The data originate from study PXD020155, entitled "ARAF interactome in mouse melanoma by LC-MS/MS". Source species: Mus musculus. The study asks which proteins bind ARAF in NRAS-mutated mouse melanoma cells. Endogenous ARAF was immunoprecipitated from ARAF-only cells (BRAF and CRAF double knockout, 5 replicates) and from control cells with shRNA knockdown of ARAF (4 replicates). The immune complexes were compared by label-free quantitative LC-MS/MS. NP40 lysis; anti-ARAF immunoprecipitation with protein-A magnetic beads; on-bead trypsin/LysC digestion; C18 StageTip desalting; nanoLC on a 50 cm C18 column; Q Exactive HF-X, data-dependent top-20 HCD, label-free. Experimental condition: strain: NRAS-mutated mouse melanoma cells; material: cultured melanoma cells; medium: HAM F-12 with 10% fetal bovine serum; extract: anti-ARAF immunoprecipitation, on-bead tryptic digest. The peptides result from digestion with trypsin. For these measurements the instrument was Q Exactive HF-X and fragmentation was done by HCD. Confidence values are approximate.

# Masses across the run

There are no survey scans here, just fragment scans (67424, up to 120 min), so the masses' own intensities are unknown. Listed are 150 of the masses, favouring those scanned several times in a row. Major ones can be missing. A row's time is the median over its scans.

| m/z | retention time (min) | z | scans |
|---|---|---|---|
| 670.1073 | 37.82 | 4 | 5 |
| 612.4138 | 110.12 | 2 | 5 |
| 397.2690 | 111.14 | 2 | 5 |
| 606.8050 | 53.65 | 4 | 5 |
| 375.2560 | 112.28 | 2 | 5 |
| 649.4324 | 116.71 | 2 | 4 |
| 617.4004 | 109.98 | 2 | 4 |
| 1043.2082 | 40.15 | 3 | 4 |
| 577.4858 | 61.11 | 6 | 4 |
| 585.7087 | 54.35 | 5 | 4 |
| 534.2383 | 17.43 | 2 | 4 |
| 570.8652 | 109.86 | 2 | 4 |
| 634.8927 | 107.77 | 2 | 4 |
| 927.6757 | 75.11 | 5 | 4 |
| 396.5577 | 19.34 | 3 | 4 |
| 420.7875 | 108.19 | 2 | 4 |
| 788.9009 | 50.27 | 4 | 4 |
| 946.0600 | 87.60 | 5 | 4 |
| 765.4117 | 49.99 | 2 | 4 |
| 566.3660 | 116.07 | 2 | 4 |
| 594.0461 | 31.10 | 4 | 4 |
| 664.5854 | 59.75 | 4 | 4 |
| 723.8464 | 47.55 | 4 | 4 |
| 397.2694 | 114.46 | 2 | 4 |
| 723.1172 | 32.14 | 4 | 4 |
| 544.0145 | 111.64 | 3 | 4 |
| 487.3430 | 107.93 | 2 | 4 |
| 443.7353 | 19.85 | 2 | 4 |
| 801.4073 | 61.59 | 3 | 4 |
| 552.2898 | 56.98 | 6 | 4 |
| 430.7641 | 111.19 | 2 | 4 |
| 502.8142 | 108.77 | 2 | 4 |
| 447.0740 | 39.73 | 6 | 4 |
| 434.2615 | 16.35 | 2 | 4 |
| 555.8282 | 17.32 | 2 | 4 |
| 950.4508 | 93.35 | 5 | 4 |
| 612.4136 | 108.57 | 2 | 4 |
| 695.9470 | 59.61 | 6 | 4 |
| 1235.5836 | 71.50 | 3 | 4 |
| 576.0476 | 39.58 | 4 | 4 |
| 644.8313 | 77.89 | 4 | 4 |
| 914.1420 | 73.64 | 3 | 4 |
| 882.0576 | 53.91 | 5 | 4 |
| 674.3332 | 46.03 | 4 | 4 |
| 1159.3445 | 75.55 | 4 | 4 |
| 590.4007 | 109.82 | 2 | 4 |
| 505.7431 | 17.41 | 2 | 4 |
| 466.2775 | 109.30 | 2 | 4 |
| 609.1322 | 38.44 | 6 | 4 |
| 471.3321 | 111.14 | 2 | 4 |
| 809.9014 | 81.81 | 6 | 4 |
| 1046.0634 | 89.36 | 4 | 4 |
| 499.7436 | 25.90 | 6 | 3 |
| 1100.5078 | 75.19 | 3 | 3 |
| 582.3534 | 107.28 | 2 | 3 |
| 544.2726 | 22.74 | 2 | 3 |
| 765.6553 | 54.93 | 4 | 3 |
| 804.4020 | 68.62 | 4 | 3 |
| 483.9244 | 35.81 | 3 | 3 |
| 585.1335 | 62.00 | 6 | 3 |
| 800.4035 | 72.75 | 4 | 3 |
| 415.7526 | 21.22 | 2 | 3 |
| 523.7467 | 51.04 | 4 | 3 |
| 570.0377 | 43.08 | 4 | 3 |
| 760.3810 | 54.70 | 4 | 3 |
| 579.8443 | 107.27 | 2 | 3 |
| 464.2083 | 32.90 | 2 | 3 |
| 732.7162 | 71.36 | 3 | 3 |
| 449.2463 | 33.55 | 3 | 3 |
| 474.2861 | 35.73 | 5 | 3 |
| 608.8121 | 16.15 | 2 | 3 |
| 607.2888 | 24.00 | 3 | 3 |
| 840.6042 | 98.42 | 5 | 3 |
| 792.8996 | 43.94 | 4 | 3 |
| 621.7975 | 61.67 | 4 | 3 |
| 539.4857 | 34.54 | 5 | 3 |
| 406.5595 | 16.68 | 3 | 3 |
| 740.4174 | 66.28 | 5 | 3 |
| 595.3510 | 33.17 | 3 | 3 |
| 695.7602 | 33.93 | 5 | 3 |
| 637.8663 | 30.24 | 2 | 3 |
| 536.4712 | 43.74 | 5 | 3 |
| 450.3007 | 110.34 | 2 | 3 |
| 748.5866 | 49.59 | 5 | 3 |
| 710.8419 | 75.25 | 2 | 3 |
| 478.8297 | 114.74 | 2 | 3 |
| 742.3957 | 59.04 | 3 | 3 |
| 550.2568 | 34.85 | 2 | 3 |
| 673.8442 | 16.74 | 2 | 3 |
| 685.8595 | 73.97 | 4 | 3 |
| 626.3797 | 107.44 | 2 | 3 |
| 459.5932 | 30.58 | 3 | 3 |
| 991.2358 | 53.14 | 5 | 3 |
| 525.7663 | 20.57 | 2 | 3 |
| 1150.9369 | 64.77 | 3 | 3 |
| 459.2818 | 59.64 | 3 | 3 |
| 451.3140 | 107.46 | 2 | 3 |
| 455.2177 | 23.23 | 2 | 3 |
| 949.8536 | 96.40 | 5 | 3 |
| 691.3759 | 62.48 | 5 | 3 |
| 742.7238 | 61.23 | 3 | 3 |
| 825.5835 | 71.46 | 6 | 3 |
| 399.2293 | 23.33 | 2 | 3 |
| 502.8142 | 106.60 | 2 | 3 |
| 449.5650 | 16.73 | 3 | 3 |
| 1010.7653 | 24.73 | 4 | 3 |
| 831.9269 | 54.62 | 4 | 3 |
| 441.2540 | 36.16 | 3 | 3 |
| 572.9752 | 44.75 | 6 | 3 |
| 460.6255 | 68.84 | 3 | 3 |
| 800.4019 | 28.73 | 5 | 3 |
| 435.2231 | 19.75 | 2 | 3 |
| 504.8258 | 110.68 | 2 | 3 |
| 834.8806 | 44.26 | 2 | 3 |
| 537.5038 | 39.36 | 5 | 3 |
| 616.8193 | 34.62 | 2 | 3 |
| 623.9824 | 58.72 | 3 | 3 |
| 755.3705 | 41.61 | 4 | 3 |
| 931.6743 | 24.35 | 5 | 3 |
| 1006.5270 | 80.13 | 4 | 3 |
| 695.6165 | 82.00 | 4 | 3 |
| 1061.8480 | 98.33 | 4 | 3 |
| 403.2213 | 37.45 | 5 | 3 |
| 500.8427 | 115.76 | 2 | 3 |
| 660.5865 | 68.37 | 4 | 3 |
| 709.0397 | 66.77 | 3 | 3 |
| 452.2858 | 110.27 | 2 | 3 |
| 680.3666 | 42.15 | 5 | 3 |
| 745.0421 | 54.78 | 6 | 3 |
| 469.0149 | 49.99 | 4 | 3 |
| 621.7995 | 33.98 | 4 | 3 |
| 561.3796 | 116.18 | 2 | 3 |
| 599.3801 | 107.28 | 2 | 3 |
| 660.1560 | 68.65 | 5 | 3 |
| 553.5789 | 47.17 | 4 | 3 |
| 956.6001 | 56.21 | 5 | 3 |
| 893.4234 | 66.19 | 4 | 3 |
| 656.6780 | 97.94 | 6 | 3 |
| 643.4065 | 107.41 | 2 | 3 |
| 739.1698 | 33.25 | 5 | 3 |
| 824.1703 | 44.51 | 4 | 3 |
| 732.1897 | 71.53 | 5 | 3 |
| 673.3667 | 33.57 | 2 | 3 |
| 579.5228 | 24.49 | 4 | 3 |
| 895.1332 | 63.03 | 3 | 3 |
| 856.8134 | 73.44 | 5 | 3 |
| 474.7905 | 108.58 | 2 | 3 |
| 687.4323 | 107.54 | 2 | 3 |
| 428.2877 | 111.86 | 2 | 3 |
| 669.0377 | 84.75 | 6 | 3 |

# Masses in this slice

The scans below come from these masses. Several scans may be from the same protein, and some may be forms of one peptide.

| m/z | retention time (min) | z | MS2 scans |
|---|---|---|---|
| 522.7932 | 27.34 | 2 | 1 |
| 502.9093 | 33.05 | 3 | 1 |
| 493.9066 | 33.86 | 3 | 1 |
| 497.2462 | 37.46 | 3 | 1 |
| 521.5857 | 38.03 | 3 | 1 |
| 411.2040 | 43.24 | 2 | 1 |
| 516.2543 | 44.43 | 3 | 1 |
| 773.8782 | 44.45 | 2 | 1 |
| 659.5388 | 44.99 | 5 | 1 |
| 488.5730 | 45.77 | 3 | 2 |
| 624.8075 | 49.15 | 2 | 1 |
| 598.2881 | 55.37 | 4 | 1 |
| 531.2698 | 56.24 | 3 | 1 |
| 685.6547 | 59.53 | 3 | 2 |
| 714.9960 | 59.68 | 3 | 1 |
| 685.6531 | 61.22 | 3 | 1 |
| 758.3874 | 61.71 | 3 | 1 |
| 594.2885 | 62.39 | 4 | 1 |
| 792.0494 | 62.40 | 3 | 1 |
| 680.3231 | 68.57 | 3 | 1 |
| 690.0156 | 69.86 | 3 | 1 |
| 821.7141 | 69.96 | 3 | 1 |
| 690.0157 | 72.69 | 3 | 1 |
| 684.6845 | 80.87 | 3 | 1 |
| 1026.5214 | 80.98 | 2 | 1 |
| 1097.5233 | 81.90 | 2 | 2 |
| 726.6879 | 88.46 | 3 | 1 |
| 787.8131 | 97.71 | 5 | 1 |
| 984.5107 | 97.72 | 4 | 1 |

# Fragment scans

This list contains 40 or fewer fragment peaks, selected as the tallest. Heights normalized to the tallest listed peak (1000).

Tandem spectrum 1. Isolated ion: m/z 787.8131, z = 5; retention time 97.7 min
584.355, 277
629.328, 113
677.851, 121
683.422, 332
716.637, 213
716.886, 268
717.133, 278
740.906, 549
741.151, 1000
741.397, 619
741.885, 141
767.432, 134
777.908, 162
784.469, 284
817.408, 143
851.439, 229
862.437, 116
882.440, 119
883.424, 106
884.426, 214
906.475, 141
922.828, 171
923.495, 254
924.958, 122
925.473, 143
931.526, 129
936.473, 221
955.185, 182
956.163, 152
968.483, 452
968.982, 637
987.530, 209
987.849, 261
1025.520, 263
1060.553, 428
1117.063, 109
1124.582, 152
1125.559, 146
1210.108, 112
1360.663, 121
Peak identities:
584.355  b6
629.328  b12-18^2
683.422  b7
767.432  y6
777.908  y13^2
784.469  b8
851.439  y14^2
924.958  y15^2
931.526  b9
968.483  y16^2
968.982  y16^2 isotope
1060.553  y18^2
1124.582  y19^2
Best hit: SRGIGIVTFEQSIEAVQAISM[+15.9949]FNGQLLFDRPMHVK, 0.85; SRGIGIVTFEQSIEAVQAISMFNGQLLFDRPM[+15.9949]HVK, 0.05
The fragments leave the site open.
Source protein: Heterogeneous nuclear ribonucleoprotein M (Hnrnpm, Q9D0E1)

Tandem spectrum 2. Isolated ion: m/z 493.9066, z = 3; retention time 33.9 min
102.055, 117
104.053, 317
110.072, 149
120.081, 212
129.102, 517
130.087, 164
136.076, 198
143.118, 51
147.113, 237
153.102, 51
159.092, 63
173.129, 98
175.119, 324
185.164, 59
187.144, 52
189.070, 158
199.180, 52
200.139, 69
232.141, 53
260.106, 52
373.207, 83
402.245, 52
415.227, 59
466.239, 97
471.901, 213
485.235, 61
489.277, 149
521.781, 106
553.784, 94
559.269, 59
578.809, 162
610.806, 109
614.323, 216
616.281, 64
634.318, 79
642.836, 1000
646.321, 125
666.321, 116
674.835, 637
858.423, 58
Peak identities:
102.055  imm E
104.053  imm M
175.119  y1
189.070  b2
260.106  b3
521.781  y9-64^2
553.784  y9^2
578.809  y10-64^2
610.806  y10^2
614.323  y11-64^2
642.836  y12-64^2
646.321  y11^2
666.321  y12-17^2
674.835  y12^2
Best hit: MGANSLERM[+15.9949]GLER, 0.90
Source protein: Heterogeneous nuclear ribonucleoprotein M (Hnrnpm, Q9D0E1)

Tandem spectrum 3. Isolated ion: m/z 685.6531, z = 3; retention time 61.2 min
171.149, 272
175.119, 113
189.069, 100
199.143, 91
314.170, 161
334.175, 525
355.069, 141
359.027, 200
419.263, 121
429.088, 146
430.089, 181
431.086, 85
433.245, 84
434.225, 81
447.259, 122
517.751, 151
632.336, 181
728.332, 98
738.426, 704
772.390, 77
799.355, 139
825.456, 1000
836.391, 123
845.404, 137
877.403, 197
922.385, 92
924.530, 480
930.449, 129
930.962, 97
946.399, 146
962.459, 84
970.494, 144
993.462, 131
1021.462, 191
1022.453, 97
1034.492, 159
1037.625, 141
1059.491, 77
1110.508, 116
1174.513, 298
Peak identities:
175.119  y1
189.069  b2
517.751  y10^2
632.336  y6
772.390  y8-64
836.391  y8
845.404  y16-64^2
877.403  y16^2
922.385  b8
962.459  y18^2
970.494  y10-64
993.462  a9
1021.462  b9
1034.492  y10
Best hit: MGLSMDRMVPTGM[+15.9949]GASLER, 0.90
Source protein: Heterogeneous nuclear ribonucleoprotein M (Hnrnpm, Q9D0E1)
Likely interfering peptide: LGYLVSPPQQIR, 2+, precursor 685.89. Ions: b3 334.175, b4 447.259, y6 738.426, y7 825.456, y8 924.530

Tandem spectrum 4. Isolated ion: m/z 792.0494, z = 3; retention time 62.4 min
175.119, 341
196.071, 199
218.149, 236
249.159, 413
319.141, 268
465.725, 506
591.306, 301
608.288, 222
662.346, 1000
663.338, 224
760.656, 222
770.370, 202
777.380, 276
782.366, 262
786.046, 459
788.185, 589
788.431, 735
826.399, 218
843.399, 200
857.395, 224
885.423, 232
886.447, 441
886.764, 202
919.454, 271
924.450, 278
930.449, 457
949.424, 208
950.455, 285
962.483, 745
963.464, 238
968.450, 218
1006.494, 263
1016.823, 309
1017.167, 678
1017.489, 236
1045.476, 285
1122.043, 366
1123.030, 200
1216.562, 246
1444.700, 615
Peak identities:
175.119  y1
465.725  y8^2
591.306  y5
608.288  y11^2
662.346  y6
782.366  b15-18^2
786.046  precursor-18^3
930.449  y8
949.424  b9
1006.494  y18^2
1045.476  y9
1122.043  y21^2
1216.562  b12
1444.700  b14
Best hit: MGSSIERMGPLGLDHMASSIER, 0.90
Source protein: Heterogeneous nuclear ribonucleoprotein M (Hnrnpm, Q9D0E1)

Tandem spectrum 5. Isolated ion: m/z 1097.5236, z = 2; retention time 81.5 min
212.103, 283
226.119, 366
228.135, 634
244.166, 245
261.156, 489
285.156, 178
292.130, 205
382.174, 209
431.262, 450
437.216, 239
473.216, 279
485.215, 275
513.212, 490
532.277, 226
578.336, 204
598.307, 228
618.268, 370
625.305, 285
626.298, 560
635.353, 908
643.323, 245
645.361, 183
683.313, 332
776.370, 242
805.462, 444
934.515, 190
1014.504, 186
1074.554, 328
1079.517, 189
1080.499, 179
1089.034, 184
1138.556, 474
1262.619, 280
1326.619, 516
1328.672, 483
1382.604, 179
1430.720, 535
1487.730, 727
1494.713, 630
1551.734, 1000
Peak identities:
226.119  internal GPA
228.135  b3
261.156  y2
285.156  internal GNL
431.262  y4
513.212  b6-17
578.336  y5
626.298  b7-17
635.353  y6
643.323  b7
683.313  b8-17
776.370  y16^2
805.462  y8
1074.554  y11-64
1138.556  y11
1262.619  y13-64
1326.619  y13
1430.720  y15-64
1487.730  y16-64
1494.713  y15
1551.734  y16
Best hit: GIGMGNLGPAGMGM[+15.9949]EGIGFGINK, 0.98
Source protein: Heterogeneous nuclear ribonucleoprotein M (Hnrnpm, Q9D0E1)

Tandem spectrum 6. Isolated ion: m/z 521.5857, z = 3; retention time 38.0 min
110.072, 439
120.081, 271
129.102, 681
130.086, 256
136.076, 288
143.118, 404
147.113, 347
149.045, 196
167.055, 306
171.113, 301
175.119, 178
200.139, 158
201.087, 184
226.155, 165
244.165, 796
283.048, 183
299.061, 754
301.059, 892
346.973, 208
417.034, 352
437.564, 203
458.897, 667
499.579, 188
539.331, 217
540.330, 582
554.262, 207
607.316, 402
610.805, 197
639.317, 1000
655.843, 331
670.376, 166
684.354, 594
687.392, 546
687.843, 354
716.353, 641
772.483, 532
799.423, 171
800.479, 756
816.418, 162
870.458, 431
Peak identities:
175.119  y1
458.897  y13^3
554.262  y10^2
607.316  y12-64^2
610.805  y11^2
639.317  y12^2
655.843  y13-64^2
684.354  y14-64^2
687.843  y13^2
716.353  y14^2
Best hit: MGPGIDRISGAGM[+15.9949]ER, 0.90
Source protein: Heterogeneous nuclear ribonucleoprotein M (Hnrnpm, Q9D0E1)

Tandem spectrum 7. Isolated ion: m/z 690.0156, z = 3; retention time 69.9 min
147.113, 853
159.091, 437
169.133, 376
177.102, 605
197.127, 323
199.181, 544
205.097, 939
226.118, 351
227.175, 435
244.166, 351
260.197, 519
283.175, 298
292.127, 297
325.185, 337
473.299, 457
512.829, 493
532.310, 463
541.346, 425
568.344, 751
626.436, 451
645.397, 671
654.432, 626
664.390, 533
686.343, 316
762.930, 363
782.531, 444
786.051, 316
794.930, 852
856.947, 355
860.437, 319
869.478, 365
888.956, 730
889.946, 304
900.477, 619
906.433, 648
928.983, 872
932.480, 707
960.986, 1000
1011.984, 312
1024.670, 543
Peak identities:
147.113  y1
177.102  a2
199.181  internal IL-28
205.097  b2
227.175  internal IL
260.197  y2
292.127  b3
532.310  y5
645.397  y6
664.390  y12^2
762.930  y14-64^2
794.930  y14^2
888.956  y16^2
900.477  y17-64^2
928.983  y18-64^2
932.480  y17^2
960.986  y18^2
Best hit: FGSGMNM[+15.9949]GRINEILSNALK, 0.90; FGSGM[+15.9949]NMGRINEILSNALK, 0.05
The fragments leave the site open.
Source protein: Heterogeneous nuclear ribonucleoprotein M (Hnrnpm, Q9D0E1)

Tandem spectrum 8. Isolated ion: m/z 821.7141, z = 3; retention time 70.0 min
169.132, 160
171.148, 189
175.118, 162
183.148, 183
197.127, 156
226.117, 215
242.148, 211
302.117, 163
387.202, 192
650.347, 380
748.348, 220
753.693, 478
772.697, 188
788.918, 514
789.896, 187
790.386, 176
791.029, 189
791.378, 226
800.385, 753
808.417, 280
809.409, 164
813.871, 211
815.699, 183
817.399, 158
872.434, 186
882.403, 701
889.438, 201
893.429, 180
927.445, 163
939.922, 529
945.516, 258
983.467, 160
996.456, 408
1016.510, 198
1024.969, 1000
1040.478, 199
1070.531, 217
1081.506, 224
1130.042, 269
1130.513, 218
Peak identities:
175.118  y1
302.117  b3
748.348  y13^2
753.693  y20^3
772.697  y21^3
813.871  y14^2
815.699  precursor-18^3
882.403  y15^2
939.922  y16^2
996.456  y17^2
1024.969  y18^2
1081.506  y19^2
1130.042  y20^2
Best hit: M[+15.9949]GPLGLDHMASSIERMGQTMER, 0.90
Source protein: Heterogeneous nuclear ribonucleoprotein M (Hnrnpm, Q9D0E1)

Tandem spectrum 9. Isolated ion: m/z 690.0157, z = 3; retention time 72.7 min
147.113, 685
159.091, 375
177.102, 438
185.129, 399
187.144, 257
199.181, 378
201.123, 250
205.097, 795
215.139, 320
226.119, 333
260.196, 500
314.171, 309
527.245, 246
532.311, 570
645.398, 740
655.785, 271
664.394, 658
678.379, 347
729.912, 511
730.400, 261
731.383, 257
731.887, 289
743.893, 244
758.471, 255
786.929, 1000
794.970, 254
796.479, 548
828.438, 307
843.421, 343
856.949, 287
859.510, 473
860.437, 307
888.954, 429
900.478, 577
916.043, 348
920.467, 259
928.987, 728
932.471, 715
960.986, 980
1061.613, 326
The same precursor as scan 7, but 3 min later. A modification may sit on another residue here, which would move the fragments between the two sites. The peaks in common include that scan's y1, y2, y5, y6, y12^2, y16^2, y17^2 and y18^2.
Peak identities:
147.113  y1
177.102  a2
185.129  internal AL
201.123  internal LS
205.097  b2
260.196  y2
532.311  y5
645.398  y6
655.785  b12^2
664.394  y12^2
729.912  y13^2
758.471  y7
786.929  y14^2
860.437  y15^2
888.954  y16^2
900.478  y17-64^2
928.987  y18-64^2
932.471  y17^2
960.986  y18^2
Best hit: FGSGM[+15.9949]NMGRINEILSNALK, 0.98
Source protein: Heterogeneous nuclear ribonucleoprotein M (Hnrnpm, Q9D0E1)

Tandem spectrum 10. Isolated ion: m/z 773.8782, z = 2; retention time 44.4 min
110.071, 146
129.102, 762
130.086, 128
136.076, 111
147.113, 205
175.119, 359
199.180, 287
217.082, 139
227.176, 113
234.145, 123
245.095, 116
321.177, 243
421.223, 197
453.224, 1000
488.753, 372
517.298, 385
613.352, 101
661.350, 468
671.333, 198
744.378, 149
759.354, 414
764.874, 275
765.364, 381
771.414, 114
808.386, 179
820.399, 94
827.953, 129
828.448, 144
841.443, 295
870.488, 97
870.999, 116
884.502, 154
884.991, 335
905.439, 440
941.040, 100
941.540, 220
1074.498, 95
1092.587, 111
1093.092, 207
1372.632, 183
Peak identities:
175.119  y1
488.753  y9^2
671.333  y13-17^2
764.874  precursor-18^2
765.364  precursor-17^2
820.399  y8
1074.498  y10-17
1372.632  b14
Best hit: MGPGIDRISGAGMER, 0.60; none of these, 0.40
Source protein: Heterogeneous nuclear ribonucleoprotein M (Hnrnpm, Q9D0E1), if the peptide is right

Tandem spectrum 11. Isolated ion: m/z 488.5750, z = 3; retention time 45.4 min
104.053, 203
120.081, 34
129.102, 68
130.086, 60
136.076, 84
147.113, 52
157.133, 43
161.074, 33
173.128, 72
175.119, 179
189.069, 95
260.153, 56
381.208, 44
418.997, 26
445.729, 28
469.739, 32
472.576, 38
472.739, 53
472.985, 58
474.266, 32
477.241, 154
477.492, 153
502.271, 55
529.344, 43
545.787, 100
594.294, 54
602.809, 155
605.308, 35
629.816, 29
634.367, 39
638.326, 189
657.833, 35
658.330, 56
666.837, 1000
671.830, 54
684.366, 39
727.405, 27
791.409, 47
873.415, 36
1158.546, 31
Against scan 2, the neutral mass is about 15.99 Da lighter. Recurring here: that scan's b2 and y1. Moved by the same mass, divided by the ion's charge: that scan's y9^2 to 545.787, y10^2 to 602.809, y11^2 to 638.326, y12^2 to 666.837.
Peak identities:
104.053  imm M
161.074  a2
175.119  y1
189.069  b2
381.208  y6^2
445.729  y7^2
474.266  y4
502.271  y8^2
545.787  y9^2
594.294  y10-17^2
602.809  y10^2
605.308  y5
629.816  y11-17^2
638.326  y11^2
657.833  y12-18^2
658.330  y12-17^2
666.837  y12^2
Best hit: MGANSLERMGLER, 0.99
Source protein: Heterogeneous nuclear ribonucleoprotein M (Hnrnpm, Q9D0E1)

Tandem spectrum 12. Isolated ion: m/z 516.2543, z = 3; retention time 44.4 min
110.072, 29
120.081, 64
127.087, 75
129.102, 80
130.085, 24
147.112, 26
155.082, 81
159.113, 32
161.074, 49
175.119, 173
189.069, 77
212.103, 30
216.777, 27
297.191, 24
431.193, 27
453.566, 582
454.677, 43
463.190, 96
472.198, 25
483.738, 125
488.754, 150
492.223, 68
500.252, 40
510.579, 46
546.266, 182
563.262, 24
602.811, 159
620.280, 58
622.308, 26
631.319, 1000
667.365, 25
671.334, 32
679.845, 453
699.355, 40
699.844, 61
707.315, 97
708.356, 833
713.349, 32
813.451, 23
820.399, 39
Relative to scan 6, this peptide measures about 15.99 Da lighter. Shared peaks include that scan's y1. Shifted by that mass, divided by the ion's charge: that scan's y10^2 to 546.266, y11^2 to 602.811, y12^2 to 631.319, y13^2 to 679.845, y13^3 to 453.566.
Peak identities:
127.087  internal GP-28
155.082  internal GP
161.074  a2
175.119  y1
189.069  b2
212.103  internal GPG
453.566  y13^3
488.754  y9^2
492.223  y4
510.579  precursor-17^3
546.266  y10^2
563.262  y5
602.811  y11^2
620.280  y6
631.319  y12^2
671.334  y13-17^2
679.845  y13^2
699.355  y14-18^2
699.844  y14-17^2
707.315  y7
708.356  y14^2
820.399  y8
Best hit: MGPGIDRISGAGMER, 0.99
Source protein: Heterogeneous nuclear ribonucleoprotein M (Hnrnpm, Q9D0E1)

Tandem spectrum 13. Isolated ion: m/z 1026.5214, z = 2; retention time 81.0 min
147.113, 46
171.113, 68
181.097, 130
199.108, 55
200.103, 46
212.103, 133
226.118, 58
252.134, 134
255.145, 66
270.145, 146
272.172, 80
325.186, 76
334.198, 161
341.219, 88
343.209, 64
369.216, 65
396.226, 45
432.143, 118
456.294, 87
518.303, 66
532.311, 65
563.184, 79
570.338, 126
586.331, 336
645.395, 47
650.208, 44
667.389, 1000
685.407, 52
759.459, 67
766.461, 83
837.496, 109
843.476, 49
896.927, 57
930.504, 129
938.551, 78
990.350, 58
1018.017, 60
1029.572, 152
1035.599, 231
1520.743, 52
Compared with scan 7, the neutral mass is about 16.00 Da lighter. Shared peaks include scan 7's y1, y5 and y6.
Peak identities:
147.113  y1
532.311  y5
645.395  y6
896.927  b17^2
1018.017  precursor-17^2
1520.743  b14
Best hit: FGSGMNMGRINEILSNALK, 0.60; none of these, 0.40
Source protein: Heterogeneous nuclear ribonucleoprotein M (Hnrnpm, Q9D0E1), if the peptide is right

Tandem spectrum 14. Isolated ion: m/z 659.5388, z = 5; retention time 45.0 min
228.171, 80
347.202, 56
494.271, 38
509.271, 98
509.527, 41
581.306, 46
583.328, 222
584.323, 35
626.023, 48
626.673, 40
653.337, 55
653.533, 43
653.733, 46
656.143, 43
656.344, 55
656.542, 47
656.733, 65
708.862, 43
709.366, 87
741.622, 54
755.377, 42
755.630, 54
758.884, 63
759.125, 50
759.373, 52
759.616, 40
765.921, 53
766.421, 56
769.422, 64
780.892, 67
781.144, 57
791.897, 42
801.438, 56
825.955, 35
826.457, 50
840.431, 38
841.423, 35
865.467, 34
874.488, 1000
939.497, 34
Peak identities: -
Best hit: no confident match

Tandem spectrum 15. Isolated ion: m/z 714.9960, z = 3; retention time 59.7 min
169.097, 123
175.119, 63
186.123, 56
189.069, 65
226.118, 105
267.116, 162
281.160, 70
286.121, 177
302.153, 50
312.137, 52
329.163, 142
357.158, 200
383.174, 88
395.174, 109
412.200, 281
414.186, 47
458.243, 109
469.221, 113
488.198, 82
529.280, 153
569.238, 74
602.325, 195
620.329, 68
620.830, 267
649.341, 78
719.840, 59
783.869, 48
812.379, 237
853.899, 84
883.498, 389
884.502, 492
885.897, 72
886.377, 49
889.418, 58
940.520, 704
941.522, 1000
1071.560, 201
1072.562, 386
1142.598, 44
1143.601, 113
Peak identities:
175.119  y1
189.069  b2
302.153  b3
719.840  y13^2
783.869  y15^2
812.379  y16^2
853.899  y17-64^2
885.897  y17^2
Best hit: MGLAM[+15.9949]GGAGGASFDRAIEMER, 0.90
Source protein: Heterogeneous nuclear ribonucleoprotein M (Hnrnpm, Q9D0E1)
Likely interfering peptide: MGPAMGPALGAGIER, 2+, precursor 714.36. Ions: b3 286.121, b4 357.158, b5 488.198, y6 602.325, y9 883.498, y10 940.520, y11 1071.560, y12 1142.598

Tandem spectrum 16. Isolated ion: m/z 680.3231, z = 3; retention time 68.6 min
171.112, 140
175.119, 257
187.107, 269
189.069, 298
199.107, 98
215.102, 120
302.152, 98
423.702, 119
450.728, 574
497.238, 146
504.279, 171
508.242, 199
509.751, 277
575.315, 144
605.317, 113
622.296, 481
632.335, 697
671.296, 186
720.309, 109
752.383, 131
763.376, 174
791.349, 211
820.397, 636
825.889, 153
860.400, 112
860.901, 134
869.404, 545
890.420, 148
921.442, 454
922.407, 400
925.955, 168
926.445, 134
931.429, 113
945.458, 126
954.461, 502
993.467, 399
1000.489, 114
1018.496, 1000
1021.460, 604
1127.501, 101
Relative to scan 3, this peptide measures about 15.99 Da lighter. Recurring here: scan 3's b2, b9, y1 and y6. Moved by the same mass, divided by the ion's charge: scan 3's y8 to 820.397, y10 to 1018.496, y10^2 to 509.751, y16^2 to 869.404, y18^2 to 954.461.
Peak identities:
171.112  internal GL
175.119  y1
189.069  b2
199.107  internal PT
302.152  b3
504.279  y4
509.751  y10^2
575.315  y5
632.335  y6
763.376  y7
791.349  b7
820.397  y8
825.889  y15^2
860.400  y16-18^2
860.901  y16-17^2
869.404  y16^2
921.442  y9
925.955  y17^2
945.458  y18-18^2
954.461  y18^2
993.467  a9
1000.489  y10-18
1018.496  y10
1021.460  b9
Best hit: MGLSMDRMVPTGMGASLER, 0.99
Source protein: Heterogeneous nuclear ribonucleoprotein M (Hnrnpm, Q9D0E1)

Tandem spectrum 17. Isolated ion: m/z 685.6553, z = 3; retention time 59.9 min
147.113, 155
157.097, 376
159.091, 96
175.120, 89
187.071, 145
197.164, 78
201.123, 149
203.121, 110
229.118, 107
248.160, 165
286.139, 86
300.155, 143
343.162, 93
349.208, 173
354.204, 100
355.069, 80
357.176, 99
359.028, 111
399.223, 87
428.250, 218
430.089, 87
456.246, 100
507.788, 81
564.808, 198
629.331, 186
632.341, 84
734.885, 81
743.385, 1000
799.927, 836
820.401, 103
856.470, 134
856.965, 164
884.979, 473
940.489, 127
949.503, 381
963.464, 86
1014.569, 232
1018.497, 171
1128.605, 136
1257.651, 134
Peak identities:
175.120  y1
632.341  y6
820.401  y8
1018.497  y10
Best hit: MGLSM[+15.9949]DRMVPTGMGASLER, 0.25; MGLSMDRM[+15.9949]VPTGMGASLER, 0.20; M[+15.9949]GLSMDRMVPTGMGASLER, 0.15; none of these, 0.40
The fragments leave the site open.
Source protein: Heterogeneous nuclear ribonucleoprotein M (Hnrnpm, Q9D0E1), if the peptide is right
Likely interfering peptide: GVEGLIDIENPNRVAQTTK, 3+, precursor 685.37. Ions: y1 147.113, b2 157.097, y2 248.160, b3 286.139, b4 343.162, y3 349.208, b5 456.246, y9 1014.569, y10 1128.605, y11 1257.651

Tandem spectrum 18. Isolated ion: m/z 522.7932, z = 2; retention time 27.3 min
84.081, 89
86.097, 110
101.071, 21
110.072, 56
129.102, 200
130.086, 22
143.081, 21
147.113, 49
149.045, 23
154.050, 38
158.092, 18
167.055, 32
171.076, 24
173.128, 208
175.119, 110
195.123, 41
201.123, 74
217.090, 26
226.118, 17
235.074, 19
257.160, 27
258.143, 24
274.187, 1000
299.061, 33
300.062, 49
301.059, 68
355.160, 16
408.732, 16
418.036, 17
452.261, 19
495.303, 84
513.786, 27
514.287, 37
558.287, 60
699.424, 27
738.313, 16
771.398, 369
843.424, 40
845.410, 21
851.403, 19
Peak identities:
86.097  imm L/I
158.092  y1-17
173.128  a2
175.119  y1
201.123  b2
257.160  y2-17
258.143  b3
274.187  y2
513.786  precursor-18^2
771.398  b7
Best hit: LSGREIDVR, 0.45; ISGREIDVR, 0.45
The I/L forms fit the peaks equally well.
Source protein: Heterogeneous nuclear ribonucleoprotein M (Hnrnpm, Q9D0E1) (or a close relative)

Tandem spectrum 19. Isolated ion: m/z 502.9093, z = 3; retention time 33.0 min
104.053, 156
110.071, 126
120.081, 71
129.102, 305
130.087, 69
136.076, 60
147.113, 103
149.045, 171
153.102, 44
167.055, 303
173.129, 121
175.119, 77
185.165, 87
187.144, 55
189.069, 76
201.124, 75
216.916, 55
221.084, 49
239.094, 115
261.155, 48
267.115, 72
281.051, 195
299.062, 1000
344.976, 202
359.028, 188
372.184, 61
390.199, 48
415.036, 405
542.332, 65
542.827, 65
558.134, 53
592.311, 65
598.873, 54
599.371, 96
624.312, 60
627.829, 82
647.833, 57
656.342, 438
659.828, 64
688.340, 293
Peak identities:
104.053  imm M
175.119  y1
189.069  b2
592.311  y10-64^2
624.312  y10^2
627.829  y11-64^2
656.342  y12-64^2
659.828  y11^2
688.340  y12^2
Best hit: MGANNLERM[+15.9949]GLER, 0.90
Source protein: Heterogeneous nuclear ribonucleoprotein M (Hnrnpm, Q9D0E1)

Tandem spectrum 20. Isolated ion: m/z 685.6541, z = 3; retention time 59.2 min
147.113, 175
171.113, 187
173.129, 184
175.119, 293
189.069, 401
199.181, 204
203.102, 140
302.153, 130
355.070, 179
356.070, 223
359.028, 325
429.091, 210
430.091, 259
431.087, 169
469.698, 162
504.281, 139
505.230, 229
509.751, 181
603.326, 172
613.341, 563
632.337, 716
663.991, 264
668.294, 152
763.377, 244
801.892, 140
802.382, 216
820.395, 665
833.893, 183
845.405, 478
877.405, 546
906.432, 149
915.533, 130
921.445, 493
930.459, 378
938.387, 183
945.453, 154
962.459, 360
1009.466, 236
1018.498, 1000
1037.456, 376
Same precursor as scan 3, but 2 min earlier. A modification may sit on another residue here, which would move the fragments between the two sites. The peaks in common include that scan's b2, y1, y6, y16^2 and y18^2.
Peak identities:
171.113  internal GL
175.119  y1
189.069  b2
302.153  b3
469.698  b8^2
504.281  y4
509.751  y10^2
632.337  y6
763.377  y7
801.892  y15-64^2
802.382  y8-18
820.395  y8
833.893  y15^2
845.405  y16-64^2
877.405  y16^2
921.445  y9
930.459  y18-64^2
938.387  b8
962.459  y18^2
1009.466  a9
1018.498  y10
1037.456  b9
Best hit: MGLSM[+15.9949]DRMVPTGMGASLER, 0.60; MGLSMDRM[+15.9949]VPTGMGASLER, 0.40
The fragments leave the site open.
Source protein: Heterogeneous nuclear ribonucleoprotein M (Hnrnpm, Q9D0E1)

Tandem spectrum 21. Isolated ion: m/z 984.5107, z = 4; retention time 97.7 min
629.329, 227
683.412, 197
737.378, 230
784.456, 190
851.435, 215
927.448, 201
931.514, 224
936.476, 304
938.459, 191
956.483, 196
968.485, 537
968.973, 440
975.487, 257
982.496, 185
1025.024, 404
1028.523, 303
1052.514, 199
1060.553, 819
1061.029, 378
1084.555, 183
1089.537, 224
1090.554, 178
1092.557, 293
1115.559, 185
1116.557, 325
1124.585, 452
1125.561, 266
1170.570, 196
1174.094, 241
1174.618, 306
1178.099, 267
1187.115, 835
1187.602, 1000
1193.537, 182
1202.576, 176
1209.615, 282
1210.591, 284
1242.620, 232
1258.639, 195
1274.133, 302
Same neutral mass as scan 1, at another charge and at about the same time. The peaks in common include scan 1's b7, b8, b9, y14^2, y16^2, y18^2 and y19^2.
Peak identities:
629.329  b12-18^2
683.412  b7
784.456  b8
851.435  y14^2
931.514  b9
936.476  y16-64^2
968.485  y16^2
1025.024  y17^2
1060.553  y18^2
1092.557  y19-64^2
1115.559  y19-18^2
1124.585  y19^2
1125.561  y9-17
1174.094  y20^2
1174.618  y31^3
1209.615  y21^2
1258.639  b12-17
1274.133  y22^2
Best hit: SRGIGIVTFEQSIEAVQAISM[+15.9949]FNGQLLFDRPMHVK, 0.60; SRGIGIVTFEQSIEAVQAISMFNGQLLFDRPM[+15.9949]HVK, 0.30
The fragments leave the site open.
Source protein: Heterogeneous nuclear ribonucleoprotein M (Hnrnpm, Q9D0E1)

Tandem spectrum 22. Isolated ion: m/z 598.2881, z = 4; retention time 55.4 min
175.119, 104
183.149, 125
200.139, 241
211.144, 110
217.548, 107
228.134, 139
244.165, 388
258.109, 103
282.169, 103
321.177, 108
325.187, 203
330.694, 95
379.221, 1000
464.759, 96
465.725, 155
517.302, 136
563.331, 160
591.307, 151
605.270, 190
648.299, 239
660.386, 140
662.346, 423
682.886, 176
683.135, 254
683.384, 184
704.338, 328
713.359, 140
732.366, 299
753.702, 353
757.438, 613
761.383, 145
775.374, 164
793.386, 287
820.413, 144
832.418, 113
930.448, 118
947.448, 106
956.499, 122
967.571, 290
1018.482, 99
Against scan 4, the neutral mass is about 16.00 Da heavier. Shared peaks include that scan's y1, y5, y6, y8 and y8^2.
Peak identities:
175.119  y1
465.725  y8^2
591.307  y5
662.346  y6
713.359  y13^2
753.702  y21^3
775.374  y7-18
793.386  y7
930.448  y8
Best hit: MGSSIERM[+15.9949]GPLGLDHMASSIER, 0.55; M[+15.9949]GSSIERMGPLGLDHMASSIER, 0.35
The fragments leave the site open.
Source protein: Heterogeneous nuclear ribonucleoprotein M (Hnrnpm, Q9D0E1)
Likely interfering peptide: NLPLPPPPPPR, 2+, precursor 597.85. Ions: b2 228.134, b3 325.187, y5 563.331, y6 660.386, y7 757.438, y9 967.571

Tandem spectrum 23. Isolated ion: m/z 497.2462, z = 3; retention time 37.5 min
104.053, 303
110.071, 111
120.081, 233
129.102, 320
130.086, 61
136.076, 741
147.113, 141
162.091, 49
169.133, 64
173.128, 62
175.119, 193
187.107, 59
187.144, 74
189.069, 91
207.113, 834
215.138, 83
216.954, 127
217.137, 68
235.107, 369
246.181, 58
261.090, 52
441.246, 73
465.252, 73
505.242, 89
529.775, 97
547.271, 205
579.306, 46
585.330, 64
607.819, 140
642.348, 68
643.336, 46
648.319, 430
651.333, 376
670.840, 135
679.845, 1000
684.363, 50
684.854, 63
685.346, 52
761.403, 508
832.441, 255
Peak identities:
104.053  imm M
175.119  y1
189.069  b2
465.252  y8^2
529.775  y9^2
579.306  y10^2
585.330  y5
607.819  y11^2
651.333  y12^2
670.840  y13-18^2
679.845  y13^2
Best hit: MGSGVERMGPAIER, 0.99
Source protein: Heterogeneous nuclear ribonucleoprotein M (Hnrnpm, Q9D0E1)

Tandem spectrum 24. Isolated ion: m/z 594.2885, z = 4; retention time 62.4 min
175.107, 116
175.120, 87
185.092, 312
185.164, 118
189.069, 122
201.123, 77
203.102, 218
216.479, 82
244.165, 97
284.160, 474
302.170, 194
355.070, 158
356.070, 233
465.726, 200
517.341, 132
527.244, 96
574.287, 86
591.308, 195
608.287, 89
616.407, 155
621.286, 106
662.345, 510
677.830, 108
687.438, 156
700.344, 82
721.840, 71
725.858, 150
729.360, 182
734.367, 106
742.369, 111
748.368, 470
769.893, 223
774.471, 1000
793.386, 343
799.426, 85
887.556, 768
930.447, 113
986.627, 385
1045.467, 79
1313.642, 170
The same neutral mass as scan 4, at another charge and at about the same time. The peaks in common include that scan's y1, y5, y6, y8, y8^2, y9 and y11^2.
Peak identities:
175.120  y1
189.069  b2
465.726  y8^2
574.287  y5-17
591.308  y5
608.287  y11^2
662.345  y6
700.344  y19^3
729.360  y20^3
748.368  y21^3
793.386  y7
930.447  y8
1045.467  y9
Best hit: MGSSIERMGPLGLDHMASSIER, 0.90
Source protein: Heterogeneous nuclear ribonucleoprotein M (Hnrnpm, Q9D0E1)
Likely interfering peptide: TTVISAVGTIVK, 2+, precursor 594.86. Ions: b2 203.102, b3 302.170, y7 687.438, y8 774.471, y9 887.556, y10 986.627

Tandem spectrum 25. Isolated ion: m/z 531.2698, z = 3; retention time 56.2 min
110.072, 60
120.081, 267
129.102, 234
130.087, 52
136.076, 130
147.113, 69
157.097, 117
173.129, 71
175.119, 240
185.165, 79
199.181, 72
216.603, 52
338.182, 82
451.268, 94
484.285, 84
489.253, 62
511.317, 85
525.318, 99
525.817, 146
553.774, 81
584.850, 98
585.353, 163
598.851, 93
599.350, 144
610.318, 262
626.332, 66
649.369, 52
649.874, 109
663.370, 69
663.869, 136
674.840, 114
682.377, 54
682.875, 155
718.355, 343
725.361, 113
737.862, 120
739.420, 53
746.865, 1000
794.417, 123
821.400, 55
Peak identities:
129.102  a2
157.097  b2
175.119  y1
489.253  y8^2
553.774  y9^2
610.318  y10^2
674.840  y11^2
718.355  y12^2
737.862  y13-18^2
746.865  y13^2
821.400  y7
Best hit: VGSEIERMGLVMDR, 0.99
Source protein: Heterogeneous nuclear ribonucleoprotein M (Hnrnpm, Q9D0E1)

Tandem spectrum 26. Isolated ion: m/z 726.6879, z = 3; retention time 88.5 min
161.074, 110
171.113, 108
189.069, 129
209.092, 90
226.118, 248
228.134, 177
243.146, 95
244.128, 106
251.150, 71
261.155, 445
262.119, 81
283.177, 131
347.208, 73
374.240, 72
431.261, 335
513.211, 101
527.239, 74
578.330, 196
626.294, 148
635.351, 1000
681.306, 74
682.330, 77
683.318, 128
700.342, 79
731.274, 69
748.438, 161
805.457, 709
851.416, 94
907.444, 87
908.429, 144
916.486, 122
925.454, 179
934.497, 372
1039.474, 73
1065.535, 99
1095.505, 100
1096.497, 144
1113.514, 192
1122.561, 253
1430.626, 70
Relative to scan 5, this peptide measures about 15.99 Da lighter. The peaks in common include scan 5's b3, y2, y4, y5, y6 and y8. Shifted by that mass: that scan's y11 to 1122.561.
Peak identities:
161.074  internal GM-28
171.113  b2
189.069  internal GM
226.118  internal GPA
228.134  b3
243.146  y2-18
244.128  y2-17
261.155  y2
262.119  internal GFG
374.240  y3
431.261  y4
513.211  b6-17
578.330  y5
626.294  b7-17
635.351  y6
682.330  b8-18
683.318  b8-17
700.342  b8
748.438  y7
805.457  y8
907.444  b11-18
908.429  b11-17
916.486  y9-18
925.454  b11
934.497  y9
1039.474  b12-17
1065.535  y10
1095.505  b13-18
1096.497  b13-17
1113.514  b13
1122.561  y11
1430.626  b16
Best hit: GIGMGNLGPAGMGMEGIGFGINK, 0.99
Source protein: Heterogeneous nuclear ribonucleoprotein M (Hnrnpm, Q9D0E1)

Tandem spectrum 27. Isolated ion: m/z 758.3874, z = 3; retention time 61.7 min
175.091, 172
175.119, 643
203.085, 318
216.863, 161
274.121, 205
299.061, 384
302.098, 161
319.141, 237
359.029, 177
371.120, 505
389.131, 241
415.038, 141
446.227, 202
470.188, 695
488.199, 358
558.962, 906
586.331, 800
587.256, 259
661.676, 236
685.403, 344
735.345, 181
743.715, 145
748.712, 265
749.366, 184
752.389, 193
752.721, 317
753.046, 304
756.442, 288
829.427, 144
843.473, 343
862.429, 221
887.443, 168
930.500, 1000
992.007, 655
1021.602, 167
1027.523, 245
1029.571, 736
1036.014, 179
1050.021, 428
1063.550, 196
Peak identities:
175.091  a2
175.119  y1
203.085  b2
274.121  b3
446.227  y8^2
735.345  y7
752.389  precursor-18^3
752.721  precursor-18^3 isotope
829.427  y15-17^2
992.007  y18-17^2
1027.523  y19-17^2
1050.021  b20^2
Best hit: MAAPIDRVGQTIERMGSGVER, 0.90
Source protein: Heterogeneous nuclear ribonucleoprotein M (Hnrnpm, Q9D0E1)

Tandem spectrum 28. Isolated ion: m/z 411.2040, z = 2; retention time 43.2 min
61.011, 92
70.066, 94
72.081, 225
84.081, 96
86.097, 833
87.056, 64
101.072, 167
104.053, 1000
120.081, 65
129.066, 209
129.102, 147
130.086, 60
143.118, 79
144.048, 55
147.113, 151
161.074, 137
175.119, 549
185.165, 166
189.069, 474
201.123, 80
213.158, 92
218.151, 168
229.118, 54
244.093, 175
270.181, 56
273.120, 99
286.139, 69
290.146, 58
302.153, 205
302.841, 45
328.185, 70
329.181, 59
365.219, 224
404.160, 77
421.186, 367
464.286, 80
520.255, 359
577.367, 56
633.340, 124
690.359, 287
Peak identities:
72.081  imm V
86.097  imm L/I
104.053  imm M
161.074  a2
175.119  y1
185.165  internal LV-28
189.069  b2
213.158  internal LV
270.181  internal GLV
273.120  y2-17
290.146  y2
302.153  b3
404.160  y3-17
421.186  y3
520.255  y4
633.340  y5
690.359  y6
Best hit: MGLVMDR, 0.99
Source protein: Heterogeneous nuclear ribonucleoprotein M (Hnrnpm, Q9D0E1)
Likely interfering peptide: AGDLVFAK, 2+, precursor 410.73. Ions: b2 129.066, y1 147.113, y2 218.151, b3 244.093, y3 365.219, y4 464.286, y5 577.367

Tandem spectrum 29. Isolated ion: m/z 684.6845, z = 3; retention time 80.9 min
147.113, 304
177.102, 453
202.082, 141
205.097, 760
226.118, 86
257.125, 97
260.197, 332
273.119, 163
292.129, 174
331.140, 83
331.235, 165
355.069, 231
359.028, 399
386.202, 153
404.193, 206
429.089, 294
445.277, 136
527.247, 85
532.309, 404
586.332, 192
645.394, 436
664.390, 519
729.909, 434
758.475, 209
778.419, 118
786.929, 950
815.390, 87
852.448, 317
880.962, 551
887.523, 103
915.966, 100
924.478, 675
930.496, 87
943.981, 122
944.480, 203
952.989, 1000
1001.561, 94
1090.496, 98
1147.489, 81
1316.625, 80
Compared with scan 7, the neutral mass is about 15.99 Da lighter. The peaks in common include that scan's b2, b3, y1, y2, y5, y6 and y12^2. Moved by the same mass, divided by the ion's charge: that scan's y14^2 to 786.929, y16^2 to 880.962, y17^2 to 924.478, y18^2 to 952.989.
Peak identities:
147.113  y1
177.102  a2
202.082  internal SN
205.097  b2
260.197  y2
273.119  internal SNA
292.129  b3
331.140  b4-18
331.235  y3
386.202  internal LSNA
445.277  y4
532.309  y5
645.394  y6
664.390  y12^2
729.909  y13^2
758.475  y7
778.419  y14-17^2
786.929  y14^2
852.448  y15^2
880.962  y16^2
887.523  y8
915.966  y17-17^2
924.478  y17^2
943.981  y18-18^2
944.480  y18-18^2 isotope
952.989  y18^2
1001.561  y9
Best hit: FGSGMNMGRINEILSNALK, 0.99
Source protein: Heterogeneous nuclear ribonucleoprotein M (Hnrnpm, Q9D0E1)

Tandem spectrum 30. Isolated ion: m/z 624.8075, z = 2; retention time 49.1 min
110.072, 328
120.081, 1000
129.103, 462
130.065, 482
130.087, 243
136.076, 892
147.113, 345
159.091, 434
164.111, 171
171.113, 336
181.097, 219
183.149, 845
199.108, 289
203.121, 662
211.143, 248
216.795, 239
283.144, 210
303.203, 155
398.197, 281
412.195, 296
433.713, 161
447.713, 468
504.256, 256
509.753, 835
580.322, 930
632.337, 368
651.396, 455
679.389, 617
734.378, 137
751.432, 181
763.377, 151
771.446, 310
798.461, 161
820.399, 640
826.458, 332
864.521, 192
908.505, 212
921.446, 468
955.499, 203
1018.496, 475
Against scan 16, this peptide measures about 790.35 Da lighter. Shared peaks include that scan's y6, y7, y8, y9, y10 and y10^2.
Peak identities:
203.121  a2
509.753  y10^2
632.337  y6
763.377  y7
820.399  y8
921.446  y9
1018.496  y10
Best hit: MVPTGMGASLER, 0.90
Source protein: Heterogeneous nuclear ribonucleoprotein M (Hnrnpm, Q9D0E1)

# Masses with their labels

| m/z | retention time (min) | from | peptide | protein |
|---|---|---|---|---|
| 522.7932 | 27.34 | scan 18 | LSGREIDVR (I or L uncertain) | Hnrnpm (or a close relative) |
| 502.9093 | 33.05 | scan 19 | MGANNLERM[+15.9949]GLER | Hnrnpm |
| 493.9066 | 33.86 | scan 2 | MGANSLERM[+15.9949]GLER | Hnrnpm |
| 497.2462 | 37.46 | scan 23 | MGSGVERMGPAIER | Hnrnpm |
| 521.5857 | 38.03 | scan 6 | MGPGIDRISGAGM[+15.9949]ER | Hnrnpm |
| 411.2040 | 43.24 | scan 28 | MGLVMDR | Hnrnpm |
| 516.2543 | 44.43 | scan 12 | MGPGIDRISGAGMER | Hnrnpm |
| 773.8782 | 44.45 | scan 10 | MGPGIDRISGAGMER (uncertain) | Hnrnpm, if the peptide is right |
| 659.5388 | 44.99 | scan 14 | unknown | - |
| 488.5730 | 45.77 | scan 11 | MGANSLERMGLER | Hnrnpm |
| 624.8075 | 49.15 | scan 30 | MVPTGMGASLER | Hnrnpm |
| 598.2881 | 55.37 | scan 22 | MGSSIERM[+15.9949]GPLGLDHMASSIER (site uncertain) | Hnrnpm |
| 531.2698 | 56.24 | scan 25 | VGSEIERMGLVMDR | Hnrnpm |
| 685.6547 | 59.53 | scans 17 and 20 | MGLSM[+15.9949]DRMVPTGMGASLER (site uncertain) | Hnrnpm |
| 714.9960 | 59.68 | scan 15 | MGLAM[+15.9949]GGAGGASFDRAIEMER | Hnrnpm |
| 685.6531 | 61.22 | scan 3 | MGLSMDRMVPTGM[+15.9949]GASLER | Hnrnpm |
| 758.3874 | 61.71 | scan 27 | MAAPIDRVGQTIERMGSGVER | Hnrnpm |
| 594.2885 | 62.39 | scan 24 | MGSSIERMGPLGLDHMASSIER | Hnrnpm |
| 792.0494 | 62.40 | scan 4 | MGSSIERMGPLGLDHMASSIER | Hnrnpm |
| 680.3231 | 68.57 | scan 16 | MGLSMDRMVPTGMGASLER | Hnrnpm |
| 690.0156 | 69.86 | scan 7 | FGSGMNM[+15.9949]GRINEILSNALK (site uncertain) | Hnrnpm |
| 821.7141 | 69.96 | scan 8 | M[+15.9949]GPLGLDHMASSIERMGQTMER | Hnrnpm |
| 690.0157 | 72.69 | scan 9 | FGSGM[+15.9949]NMGRINEILSNALK | Hnrnpm |
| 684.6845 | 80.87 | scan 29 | FGSGMNMGRINEILSNALK | Hnrnpm |
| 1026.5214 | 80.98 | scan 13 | FGSGMNMGRINEILSNALK (uncertain) | Hnrnpm, if the peptide is right |
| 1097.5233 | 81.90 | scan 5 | GIGMGNLGPAGMGM[+15.9949]EGIGFGINK | Hnrnpm |
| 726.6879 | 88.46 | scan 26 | GIGMGNLGPAGMGMEGIGFGINK | Hnrnpm |
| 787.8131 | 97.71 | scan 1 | SRGIGIVTFEQSIEAVQAISM[+15.9949]FNGQLLFDRPMHVK (site uncertain) | Hnrnpm |
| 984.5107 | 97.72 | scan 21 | SRGIGIVTFEQSIEAVQAISM[+15.9949]FNGQLLFDRPMHVK (site uncertain) | Hnrnpm |

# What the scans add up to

- Scans 1, 2, 3, 4, 5, 6, 7, 8, 9, 11, 12, 15, 16, 18, 19, 20, 21, 22, 23, 24, 25, 26, 27, 28, 29 and 30: 16 peptides of Heterogeneous nuclear ribonucleoprotein M (Hnrnpm, Q9D0E1). These scans cover residues 242-276, 322-344, 362-380, 403-417, 429-442, 449-477, 496-542, 557-582, 606-626 and 716-724 of its 729 residues. 1 of the peptides could also come from a close relative. Scans 10, 13 and 17 may belong here too.